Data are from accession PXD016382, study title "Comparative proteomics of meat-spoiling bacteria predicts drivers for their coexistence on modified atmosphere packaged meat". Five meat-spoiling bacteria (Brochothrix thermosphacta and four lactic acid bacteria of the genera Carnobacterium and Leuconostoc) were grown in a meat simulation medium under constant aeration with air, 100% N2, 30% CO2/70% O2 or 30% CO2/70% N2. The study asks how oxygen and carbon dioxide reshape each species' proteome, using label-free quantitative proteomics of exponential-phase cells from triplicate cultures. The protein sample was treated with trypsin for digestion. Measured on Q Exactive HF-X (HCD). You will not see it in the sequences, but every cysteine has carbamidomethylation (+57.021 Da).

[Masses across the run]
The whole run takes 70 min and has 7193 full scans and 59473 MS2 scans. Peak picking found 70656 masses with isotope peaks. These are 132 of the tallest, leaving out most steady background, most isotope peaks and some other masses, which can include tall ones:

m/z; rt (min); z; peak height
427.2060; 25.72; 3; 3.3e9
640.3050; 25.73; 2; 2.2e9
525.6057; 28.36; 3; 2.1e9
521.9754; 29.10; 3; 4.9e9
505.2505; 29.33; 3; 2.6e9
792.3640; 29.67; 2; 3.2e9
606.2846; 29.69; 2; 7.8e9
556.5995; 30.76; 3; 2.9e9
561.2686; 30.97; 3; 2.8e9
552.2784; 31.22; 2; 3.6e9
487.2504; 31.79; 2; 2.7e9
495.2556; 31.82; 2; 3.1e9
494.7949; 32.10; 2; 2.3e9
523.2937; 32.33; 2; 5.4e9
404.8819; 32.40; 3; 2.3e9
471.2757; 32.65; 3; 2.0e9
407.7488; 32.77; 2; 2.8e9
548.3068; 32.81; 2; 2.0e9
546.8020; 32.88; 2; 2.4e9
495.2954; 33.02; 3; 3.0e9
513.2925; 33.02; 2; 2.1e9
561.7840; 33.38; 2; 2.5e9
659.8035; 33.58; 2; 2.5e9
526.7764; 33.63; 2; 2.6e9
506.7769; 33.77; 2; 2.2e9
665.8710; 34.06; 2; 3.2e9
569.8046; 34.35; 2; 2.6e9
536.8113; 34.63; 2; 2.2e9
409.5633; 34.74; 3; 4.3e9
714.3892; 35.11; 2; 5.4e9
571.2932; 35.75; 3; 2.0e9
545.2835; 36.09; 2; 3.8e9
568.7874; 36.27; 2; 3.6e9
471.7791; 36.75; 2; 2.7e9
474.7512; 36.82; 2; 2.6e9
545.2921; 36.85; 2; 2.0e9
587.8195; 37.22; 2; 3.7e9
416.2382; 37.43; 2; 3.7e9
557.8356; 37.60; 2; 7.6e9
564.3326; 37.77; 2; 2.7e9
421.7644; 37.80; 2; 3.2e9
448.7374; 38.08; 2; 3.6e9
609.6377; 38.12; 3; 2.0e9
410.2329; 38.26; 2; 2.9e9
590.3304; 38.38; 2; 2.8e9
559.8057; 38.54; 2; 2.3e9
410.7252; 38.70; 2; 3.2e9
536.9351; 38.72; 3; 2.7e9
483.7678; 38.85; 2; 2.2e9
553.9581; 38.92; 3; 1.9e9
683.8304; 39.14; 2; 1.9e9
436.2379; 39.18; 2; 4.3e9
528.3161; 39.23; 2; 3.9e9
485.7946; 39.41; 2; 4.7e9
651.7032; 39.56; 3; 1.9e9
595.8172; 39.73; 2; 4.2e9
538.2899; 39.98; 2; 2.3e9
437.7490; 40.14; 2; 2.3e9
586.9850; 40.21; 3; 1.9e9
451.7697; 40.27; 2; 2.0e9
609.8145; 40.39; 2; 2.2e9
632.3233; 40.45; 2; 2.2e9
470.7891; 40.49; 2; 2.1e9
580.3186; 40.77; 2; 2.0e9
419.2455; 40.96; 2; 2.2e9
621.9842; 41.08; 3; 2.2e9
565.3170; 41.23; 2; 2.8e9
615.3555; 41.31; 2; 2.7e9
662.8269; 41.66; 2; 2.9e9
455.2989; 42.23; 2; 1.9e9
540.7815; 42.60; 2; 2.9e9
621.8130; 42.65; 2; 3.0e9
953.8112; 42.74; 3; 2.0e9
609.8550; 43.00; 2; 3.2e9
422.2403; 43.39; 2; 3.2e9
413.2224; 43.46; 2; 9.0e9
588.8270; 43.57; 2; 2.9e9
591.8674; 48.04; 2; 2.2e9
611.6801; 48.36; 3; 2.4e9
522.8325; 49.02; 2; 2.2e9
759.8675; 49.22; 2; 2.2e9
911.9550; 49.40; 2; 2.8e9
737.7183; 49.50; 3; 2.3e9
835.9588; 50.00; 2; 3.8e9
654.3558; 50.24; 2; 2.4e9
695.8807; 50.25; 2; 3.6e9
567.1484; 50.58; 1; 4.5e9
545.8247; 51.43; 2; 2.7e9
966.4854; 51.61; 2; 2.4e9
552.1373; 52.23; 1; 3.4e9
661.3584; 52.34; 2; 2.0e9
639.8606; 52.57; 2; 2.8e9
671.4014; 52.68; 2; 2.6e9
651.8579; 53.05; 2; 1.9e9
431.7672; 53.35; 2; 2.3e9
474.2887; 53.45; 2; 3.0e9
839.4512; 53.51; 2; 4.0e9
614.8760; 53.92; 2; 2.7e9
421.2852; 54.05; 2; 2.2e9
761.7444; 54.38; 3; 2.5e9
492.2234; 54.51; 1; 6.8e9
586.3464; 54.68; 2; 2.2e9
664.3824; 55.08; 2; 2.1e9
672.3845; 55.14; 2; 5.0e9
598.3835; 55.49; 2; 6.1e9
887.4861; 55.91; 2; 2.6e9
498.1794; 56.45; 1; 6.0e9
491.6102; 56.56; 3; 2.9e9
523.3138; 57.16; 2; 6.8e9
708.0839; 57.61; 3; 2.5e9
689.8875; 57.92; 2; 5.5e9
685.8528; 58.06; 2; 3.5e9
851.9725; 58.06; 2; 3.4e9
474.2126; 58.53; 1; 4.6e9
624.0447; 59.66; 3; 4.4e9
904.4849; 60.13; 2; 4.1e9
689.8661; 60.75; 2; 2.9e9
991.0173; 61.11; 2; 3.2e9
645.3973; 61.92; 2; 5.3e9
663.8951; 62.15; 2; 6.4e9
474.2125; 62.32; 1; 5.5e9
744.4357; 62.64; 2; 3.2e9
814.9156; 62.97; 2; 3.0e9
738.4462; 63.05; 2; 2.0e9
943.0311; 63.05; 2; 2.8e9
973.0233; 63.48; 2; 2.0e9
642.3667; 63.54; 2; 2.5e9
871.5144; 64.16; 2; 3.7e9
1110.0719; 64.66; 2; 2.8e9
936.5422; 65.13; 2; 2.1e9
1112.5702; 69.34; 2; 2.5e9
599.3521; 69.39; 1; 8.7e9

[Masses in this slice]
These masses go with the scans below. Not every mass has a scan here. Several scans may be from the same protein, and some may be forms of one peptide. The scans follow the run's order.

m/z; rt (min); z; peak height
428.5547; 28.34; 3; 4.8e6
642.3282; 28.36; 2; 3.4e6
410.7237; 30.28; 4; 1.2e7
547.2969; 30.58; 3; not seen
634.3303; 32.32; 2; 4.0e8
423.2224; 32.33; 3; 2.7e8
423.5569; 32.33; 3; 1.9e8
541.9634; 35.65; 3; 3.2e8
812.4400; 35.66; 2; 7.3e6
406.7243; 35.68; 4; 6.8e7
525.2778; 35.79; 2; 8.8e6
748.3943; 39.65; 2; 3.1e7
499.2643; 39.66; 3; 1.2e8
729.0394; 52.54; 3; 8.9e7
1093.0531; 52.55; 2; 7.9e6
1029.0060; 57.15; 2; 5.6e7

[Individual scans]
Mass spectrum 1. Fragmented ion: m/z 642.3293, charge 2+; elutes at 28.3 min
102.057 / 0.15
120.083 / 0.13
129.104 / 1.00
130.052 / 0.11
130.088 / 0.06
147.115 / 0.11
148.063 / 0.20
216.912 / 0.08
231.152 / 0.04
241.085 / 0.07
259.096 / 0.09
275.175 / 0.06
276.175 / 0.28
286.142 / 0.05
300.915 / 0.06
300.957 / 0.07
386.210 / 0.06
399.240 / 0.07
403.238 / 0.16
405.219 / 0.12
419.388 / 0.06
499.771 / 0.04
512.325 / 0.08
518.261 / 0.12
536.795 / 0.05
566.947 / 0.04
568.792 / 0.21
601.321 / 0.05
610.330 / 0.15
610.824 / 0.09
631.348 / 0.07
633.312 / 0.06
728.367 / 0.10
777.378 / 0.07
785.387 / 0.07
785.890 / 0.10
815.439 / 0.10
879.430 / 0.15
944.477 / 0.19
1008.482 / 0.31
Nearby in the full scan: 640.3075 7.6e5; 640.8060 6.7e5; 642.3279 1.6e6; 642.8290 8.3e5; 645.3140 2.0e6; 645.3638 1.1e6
Best hit: FKETM[Oxidation]IDQGAK - 0.99
From: Transketolase (tkt, A0AAW8R8E8)
Identified fragments:
ion	m/z
y1-H2O+	129.104
y9+	1008.482
b2+	276.175
y10++	568.792
y9-CH4SO+	944.477
y4+	403.238
immonium E	102.057
precursor-CH4SO++	610.330
y8+	879.430
immonium F	120.083
b3+	405.219
y5+	518.261
y1+	147.115
y8-CH4SO+	815.439
y6+	631.348
y1-NH3+	130.088
y4-NH3+	386.210
y3+	275.175
y10-CH4SO++	536.795

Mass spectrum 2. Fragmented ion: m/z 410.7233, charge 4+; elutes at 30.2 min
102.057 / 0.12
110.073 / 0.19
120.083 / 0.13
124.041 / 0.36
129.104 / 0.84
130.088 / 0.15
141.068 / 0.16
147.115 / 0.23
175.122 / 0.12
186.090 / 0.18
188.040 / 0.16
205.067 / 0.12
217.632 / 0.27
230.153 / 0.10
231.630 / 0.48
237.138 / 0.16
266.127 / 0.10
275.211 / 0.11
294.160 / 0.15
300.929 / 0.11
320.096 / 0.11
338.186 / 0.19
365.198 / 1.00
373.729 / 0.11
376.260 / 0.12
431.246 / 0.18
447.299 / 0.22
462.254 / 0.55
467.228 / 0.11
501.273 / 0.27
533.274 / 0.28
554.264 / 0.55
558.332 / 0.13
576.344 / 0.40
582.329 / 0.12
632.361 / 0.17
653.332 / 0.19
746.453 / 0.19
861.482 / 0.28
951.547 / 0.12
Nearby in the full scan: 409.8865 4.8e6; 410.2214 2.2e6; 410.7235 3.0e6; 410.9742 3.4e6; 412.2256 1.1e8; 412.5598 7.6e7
Best hit: VHGAPLGM[Oxidation]DGIEATKK - 0.99
From: Transketolase (tkt, A0AAW8R8E8)
Identified fragments:
ion	m/z
b4+	365.198
y1-H2O+	129.104
b5+	462.254
b5++	231.630
y5+	576.344
y10++	533.274
y8+	861.482
y10-CH4SO++	501.273
y1+	147.115
y4+	447.299
immonium H	110.073
y7+	746.453
y8++	431.246
b7+	632.361
b2+	237.138
y1-NH3+	130.088
b3+	294.160
y5-H2O+	558.332
internal-GM[Oxidation]	205.067
y3+	376.260
immonium E	102.057
y2+	275.211
y7++	373.729
b10-H2O++	467.228
internal-GM[Oxidation]D	320.096
internal-TK	230.153
internal-HGA	266.127

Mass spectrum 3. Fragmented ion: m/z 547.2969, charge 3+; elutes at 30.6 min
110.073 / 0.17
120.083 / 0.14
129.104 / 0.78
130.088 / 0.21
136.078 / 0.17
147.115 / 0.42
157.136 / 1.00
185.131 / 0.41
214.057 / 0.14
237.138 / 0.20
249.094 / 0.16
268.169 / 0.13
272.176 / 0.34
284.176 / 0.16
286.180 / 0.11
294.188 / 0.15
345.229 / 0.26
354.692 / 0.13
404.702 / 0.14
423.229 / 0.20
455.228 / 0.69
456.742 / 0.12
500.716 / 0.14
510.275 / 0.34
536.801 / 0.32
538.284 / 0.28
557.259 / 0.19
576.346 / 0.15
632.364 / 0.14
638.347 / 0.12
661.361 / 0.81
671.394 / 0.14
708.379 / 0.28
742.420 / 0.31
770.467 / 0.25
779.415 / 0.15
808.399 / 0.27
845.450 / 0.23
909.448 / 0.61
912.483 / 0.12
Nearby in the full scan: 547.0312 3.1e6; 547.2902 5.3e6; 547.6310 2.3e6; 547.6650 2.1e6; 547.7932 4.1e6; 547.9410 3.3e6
The same neutral mass as scan 2, in a different charge state and at about the same time. The peaks in common include that scan's b2+, b7+, y1+ and y5+.
Best hit: VHGAPLGM[Oxidation]DGIEATKK - 0.90
From: Transketolase (tkt, A0AAW8R8E8)
Identified fragments:
ion	m/z
y1-H2O+	129.104
y1+	147.115
y1-NH3+	130.088
b2+	237.138
immonium H	110.073
y5+	576.346
b7+	632.364
y12++	638.347

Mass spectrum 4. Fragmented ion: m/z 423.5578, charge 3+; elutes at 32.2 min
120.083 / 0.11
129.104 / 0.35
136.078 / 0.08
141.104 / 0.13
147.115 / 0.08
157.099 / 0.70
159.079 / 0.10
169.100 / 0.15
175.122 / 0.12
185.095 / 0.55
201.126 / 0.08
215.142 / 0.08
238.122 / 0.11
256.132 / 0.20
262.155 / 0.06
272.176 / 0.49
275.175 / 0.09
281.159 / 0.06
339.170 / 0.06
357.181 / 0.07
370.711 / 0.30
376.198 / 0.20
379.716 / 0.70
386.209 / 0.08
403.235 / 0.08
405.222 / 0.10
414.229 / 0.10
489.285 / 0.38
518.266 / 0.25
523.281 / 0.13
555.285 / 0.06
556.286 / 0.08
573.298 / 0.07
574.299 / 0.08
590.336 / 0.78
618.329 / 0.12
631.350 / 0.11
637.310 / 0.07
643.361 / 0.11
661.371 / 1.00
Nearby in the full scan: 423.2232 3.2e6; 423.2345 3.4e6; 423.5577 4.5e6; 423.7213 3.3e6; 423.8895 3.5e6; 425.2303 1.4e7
Best hit: FKETMIDQGAK with an M+1 precursor - 0.90
From: Transketolase (tkt, A0AAW8R8E8)
Identified fragments:
ion	m/z
y1-H2O+	129.104
y5+	518.266
immonium F	120.083
y6+	631.350
b3+	405.222
y3+	275.175
y1+	147.115
y4+	403.235
y4-NH3+	386.209
y2-NH3+	201.126
b5+	637.310

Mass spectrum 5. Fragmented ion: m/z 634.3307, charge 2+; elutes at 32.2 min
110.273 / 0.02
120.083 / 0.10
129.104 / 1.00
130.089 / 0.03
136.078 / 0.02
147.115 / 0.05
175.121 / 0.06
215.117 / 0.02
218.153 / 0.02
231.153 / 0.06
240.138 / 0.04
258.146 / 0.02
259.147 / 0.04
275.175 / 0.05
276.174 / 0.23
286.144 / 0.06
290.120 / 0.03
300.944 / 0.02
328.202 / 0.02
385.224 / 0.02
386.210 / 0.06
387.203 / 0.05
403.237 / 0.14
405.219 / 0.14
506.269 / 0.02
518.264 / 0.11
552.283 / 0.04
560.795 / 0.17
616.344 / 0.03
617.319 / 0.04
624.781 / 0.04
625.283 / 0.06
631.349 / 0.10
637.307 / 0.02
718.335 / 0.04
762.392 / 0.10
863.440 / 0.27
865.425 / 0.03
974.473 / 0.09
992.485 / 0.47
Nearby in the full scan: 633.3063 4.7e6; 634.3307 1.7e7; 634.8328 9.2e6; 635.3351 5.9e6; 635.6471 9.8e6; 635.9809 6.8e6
Compared with scan 1, the neutral mass is about 16.00 Da lighter. The peaks in common include that scan's b2+, b3+, y1+, y3+, y4+, y5+ and y6+. Shifted by that mass, divided by the ion's charge: scan 1's y8+ to 863.440, y9+ to 992.485, y10++ to 560.795.
Best hit: FKETMIDQGAK - 0.99
From: Transketolase (tkt, A0AAW8R8E8)
Identified fragments:
ion	m/z
y1-H2O+	129.104
y9+	992.485
y8+	863.440
b2+	276.174
y10++	560.795
y4+	403.237
b3+	405.219
y5+	518.264
y7+	762.392
immonium F	120.083
y6+	631.349
y9-H2O+	974.473
y4-NH3+	386.210
y3+	275.175
y1+	147.115
b2-NH3+	259.147
y10-NH3++	552.283
b7+	865.425
y1-NH3+	130.089
b5+	637.307
b4+	506.269
y4-H2O+	385.224
y2+	218.153
y3-NH3+	258.146

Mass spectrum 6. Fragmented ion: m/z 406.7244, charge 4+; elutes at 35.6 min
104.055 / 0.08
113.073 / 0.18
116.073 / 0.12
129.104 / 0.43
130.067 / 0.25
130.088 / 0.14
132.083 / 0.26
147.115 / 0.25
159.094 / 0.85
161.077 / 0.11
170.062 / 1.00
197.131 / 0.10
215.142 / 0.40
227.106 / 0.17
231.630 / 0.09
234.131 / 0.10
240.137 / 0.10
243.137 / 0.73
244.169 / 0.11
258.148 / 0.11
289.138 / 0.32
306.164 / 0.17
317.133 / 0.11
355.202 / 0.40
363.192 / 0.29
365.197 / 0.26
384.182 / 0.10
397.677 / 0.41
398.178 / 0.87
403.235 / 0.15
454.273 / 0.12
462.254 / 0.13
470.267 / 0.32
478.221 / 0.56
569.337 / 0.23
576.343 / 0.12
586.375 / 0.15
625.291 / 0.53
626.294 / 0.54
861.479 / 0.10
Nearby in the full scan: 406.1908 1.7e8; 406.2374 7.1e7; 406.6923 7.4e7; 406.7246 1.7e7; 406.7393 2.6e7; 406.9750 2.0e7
Relative to scan 2, the neutral mass is about 16.00 Da lighter. The peaks in common include that scan's b4+, b5+, b5++, y1+, y5+ and y8+.
Best hit: VHGAPLGMDGIEATKK - 0.90
From: Transketolase (tkt, A0AAW8R8E8)
Identified fragments:
ion	m/z
y1-H2O+	129.104
b4+	365.197
y1+	147.115
y1-NH3+	130.088
b5+	462.254
y5+	576.343
y8+	861.479
b5++	231.630
immonium M	104.055

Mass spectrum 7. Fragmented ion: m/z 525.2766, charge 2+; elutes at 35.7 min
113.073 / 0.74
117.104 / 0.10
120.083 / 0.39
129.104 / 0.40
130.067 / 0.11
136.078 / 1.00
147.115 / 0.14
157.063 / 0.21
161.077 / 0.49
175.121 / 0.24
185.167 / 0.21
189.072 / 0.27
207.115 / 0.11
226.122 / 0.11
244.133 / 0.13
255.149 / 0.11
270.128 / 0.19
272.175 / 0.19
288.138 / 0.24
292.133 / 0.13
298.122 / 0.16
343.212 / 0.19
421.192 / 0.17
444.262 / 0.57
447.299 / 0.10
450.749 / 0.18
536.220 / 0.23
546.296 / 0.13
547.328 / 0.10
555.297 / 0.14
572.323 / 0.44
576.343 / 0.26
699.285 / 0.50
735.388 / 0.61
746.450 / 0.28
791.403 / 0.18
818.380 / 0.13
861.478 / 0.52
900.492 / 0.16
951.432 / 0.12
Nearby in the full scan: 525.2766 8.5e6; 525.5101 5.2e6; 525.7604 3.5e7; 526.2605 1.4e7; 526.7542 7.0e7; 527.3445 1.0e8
Against scan 6, the neutral mass is about 574.33 Da lighter. Recurring here: that scan's y1+, y5+ and y8+.
Best hit: GMDGIEATKK - 0.99
From: Transketolase (tkt, A0AAW8R8E8)
Identified fragments:
ion	m/z
y8+	861.478
a2+	161.077
y1-H2O+	129.104
y7+	746.450
b2+	189.072
y5+	576.343
y1+	147.115
y4+	447.299

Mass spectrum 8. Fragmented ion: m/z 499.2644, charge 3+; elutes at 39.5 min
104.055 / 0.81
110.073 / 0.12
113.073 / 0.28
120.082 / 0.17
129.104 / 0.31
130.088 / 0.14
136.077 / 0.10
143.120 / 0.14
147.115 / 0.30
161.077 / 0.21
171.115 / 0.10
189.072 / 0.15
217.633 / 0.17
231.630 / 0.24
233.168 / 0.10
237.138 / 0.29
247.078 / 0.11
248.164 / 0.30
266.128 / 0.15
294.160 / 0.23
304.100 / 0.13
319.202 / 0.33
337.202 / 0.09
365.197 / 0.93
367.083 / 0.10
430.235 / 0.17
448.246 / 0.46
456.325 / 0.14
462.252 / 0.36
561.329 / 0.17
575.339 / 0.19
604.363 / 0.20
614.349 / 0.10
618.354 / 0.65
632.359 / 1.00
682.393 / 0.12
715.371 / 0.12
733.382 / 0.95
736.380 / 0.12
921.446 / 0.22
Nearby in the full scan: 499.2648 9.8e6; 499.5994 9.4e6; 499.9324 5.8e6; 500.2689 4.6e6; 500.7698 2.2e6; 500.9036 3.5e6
Relative to scan 6, the neutral mass is about 128.10 Da lighter. The peaks in common include scan 6's b4+, b5+, b5++ and y1+. Moved by the same mass: that scan's y5+ to 448.246 (y4+ here), y8+ to 733.382 (y7+ here).
Best hit: VHGAPLGMDGIEATK - 0.99
From: Transketolase (tkt, A0AAW8R8E8)
Identified fragments:
ion	m/z
b7+	632.359
y7+	733.382
b4+	365.197
immonium M	104.055
y6+	618.354
y4+	448.246
b5+	462.252
y3+	319.202
y1-H2O+	129.104
y2+	248.164
y1+	147.115
b2+	237.138
b5++	231.630
b3+	294.160
y9+	921.446
internal-GM-CO	161.077
a7+	604.363
b6+	575.339
y5+	561.329
y4-H2O+	430.235
internal-HGA	266.128
internal-GM	189.072
internal-LG-CO	143.120
y1-NH3+	130.088
internal-GMD	304.100
y7-H2O+	715.371
immonium H	110.073
internal-MD	247.078
internal-LG	171.115
b7-H2O+	614.349
a4+	337.202

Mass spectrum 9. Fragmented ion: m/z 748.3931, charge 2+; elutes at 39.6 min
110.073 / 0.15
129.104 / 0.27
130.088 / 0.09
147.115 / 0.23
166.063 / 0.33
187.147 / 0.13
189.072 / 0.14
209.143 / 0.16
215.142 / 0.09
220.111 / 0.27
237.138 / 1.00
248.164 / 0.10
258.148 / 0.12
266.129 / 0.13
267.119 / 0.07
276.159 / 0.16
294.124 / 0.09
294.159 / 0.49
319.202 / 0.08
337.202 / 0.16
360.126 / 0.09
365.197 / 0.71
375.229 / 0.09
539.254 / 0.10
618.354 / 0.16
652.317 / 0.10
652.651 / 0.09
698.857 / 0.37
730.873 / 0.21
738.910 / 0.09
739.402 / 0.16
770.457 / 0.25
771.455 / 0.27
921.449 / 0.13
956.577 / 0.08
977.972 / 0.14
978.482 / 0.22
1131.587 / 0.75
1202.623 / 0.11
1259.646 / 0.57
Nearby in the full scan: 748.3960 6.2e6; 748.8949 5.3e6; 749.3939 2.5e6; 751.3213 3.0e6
The same neutral mass as scan 8, in a different charge state and at about the same time. Recurring here: scan 8's b2+, b3+, b4+, y1+, y2+, y3+, y6+ and y9+.
Best hit: VHGAPLGMDGIEATK - 0.99
From: Transketolase (tkt, A0AAW8R8E8)
Identified fragments:
ion	m/z
b2+	237.138
y11+	1131.587
b4+	365.197
y13+	1259.646
b3+	294.159
y14++	698.857
y1-H2O+	129.104
y1+	147.115
a2+	209.143
a4+	337.202
y6+	618.354
immonium H	110.073
internal-GM	189.072
y9+	921.449
internal-HGA	266.129
y12+	1202.623
y2+	248.164
y1-NH3+	130.088
y3+	319.202

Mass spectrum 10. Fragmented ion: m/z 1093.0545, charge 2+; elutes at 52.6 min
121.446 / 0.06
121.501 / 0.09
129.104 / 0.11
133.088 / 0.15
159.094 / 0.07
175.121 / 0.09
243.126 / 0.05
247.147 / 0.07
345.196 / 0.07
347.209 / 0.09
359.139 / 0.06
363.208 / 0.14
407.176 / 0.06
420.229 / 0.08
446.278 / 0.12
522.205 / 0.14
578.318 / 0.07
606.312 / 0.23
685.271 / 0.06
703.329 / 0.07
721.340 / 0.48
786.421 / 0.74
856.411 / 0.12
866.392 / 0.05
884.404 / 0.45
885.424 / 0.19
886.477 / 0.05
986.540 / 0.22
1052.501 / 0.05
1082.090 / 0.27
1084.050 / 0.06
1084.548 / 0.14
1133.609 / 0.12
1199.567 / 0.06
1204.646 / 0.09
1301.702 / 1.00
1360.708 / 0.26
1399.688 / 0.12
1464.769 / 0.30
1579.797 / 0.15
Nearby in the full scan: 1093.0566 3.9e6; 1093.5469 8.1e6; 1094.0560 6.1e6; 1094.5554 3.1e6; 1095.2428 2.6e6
Best hit: KAYGWDYPAFTVPNEVATR - 0.99
From: Transketolase (tkt, A0AAW8R8E8)
Identified fragments:
ion	m/z
y12+	1301.702
y7+	786.421
b6+	721.340
b7+	884.404
y13+	1464.769
b5+	606.312
y9+	986.540
y14+	1579.797
b3+	363.208
precursor-NH3++	1084.548
internal-YGWD	522.205
a7+	856.411
b12+	1399.688
y4+	446.278
y10+	1133.609
y1+	175.121
y3+	347.209
y11+	1204.646
b4+	420.229
a5+	578.318
immonium W	159.094
b6-H2O+	703.329
b3-H2O+	345.196
internal-YGW	407.176
b10+	1199.567
precursor-H2O++	1084.050
internal-GWD	359.139
b7-H2O+	866.392
b9+	1052.501

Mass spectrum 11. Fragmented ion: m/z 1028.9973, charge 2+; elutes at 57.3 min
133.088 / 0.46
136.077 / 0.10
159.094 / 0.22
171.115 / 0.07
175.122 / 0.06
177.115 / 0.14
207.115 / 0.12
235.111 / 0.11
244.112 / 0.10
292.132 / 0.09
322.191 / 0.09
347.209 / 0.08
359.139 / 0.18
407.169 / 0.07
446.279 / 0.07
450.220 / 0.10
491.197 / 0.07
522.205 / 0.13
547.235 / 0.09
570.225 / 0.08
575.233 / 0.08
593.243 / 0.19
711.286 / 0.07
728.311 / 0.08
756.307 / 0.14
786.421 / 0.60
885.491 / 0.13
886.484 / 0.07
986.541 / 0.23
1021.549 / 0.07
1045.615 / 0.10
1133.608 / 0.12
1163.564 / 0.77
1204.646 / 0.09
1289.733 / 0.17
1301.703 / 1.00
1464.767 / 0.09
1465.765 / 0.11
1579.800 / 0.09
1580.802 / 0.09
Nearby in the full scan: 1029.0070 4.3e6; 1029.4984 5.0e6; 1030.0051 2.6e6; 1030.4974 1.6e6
Compared with scan 10, this peptide measures about 128.11 Da lighter. The peaks in common include that scan's y4+, y7+, y9+, y10+, y11+, y12+, y13+ and y14+. Shifted by that mass: that scan's b7+ to 756.307 (b6+ here).
Best hit: AYGWDYPAFTVPNEVATR - 0.90
From: Transketolase (tkt, A0AAW8R8E8)
Identified fragments:
ion	m/z
y12+	1301.703
y7+	786.421
y9+	986.541
immonium W	159.094
b5+	593.243
internal-GWD	359.139
b6+	756.307
internal-YGWD	522.205
y8+	885.491
y10+	1133.608
a2+	207.115
b2+	235.111
y13+ iso1	1465.765
internal-GW	244.112
immonium Y	136.077
y11+	1204.646
y14+ iso1	1580.802
b3+	292.132
y13+	1464.767
y14+	1579.800
b5-H2O+	575.233
y3+	347.209
a6+	728.311
y4+	446.279
internal-VA	171.115
y1+	175.122

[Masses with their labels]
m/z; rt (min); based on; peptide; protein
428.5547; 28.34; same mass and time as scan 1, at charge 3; FKETM[Oxidation]IDQGAK; tkt
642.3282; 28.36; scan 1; FKETM[Oxidation]IDQGAK; tkt
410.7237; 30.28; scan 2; VHGAPLGM[Oxidation]DGIEATKK; tkt
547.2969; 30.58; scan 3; VHGAPLGM[Oxidation]DGIEATKK; tkt
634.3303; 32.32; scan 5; FKETMIDQGAK; tkt
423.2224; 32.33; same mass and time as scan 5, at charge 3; FKETMIDQGAK; tkt
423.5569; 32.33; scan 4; FKETMIDQGAK with an M+1 precursor; tkt
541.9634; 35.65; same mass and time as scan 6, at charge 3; VHGAPLGMDGIEATKK; tkt
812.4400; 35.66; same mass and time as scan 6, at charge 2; VHGAPLGMDGIEATKK; tkt
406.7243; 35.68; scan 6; VHGAPLGMDGIEATKK; tkt
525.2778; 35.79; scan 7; GMDGIEATKK; tkt
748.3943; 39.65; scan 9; VHGAPLGMDGIEATK; tkt
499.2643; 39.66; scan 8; VHGAPLGMDGIEATK; tkt
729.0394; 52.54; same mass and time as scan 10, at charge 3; KAYGWDYPAFTVPNEVATR; tkt
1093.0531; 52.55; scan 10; KAYGWDYPAFTVPNEVATR; tkt
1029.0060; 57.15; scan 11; AYGWDYPAFTVPNEVATR; tkt

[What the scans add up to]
- Scans 1, 2, 3, 4, 5, 6, 7, 8, 9, 10 and 11: 6 peptides of Transketolase (tkt, A0AAW8R8E8). These scans cover residues 261-305 of its 663 residues.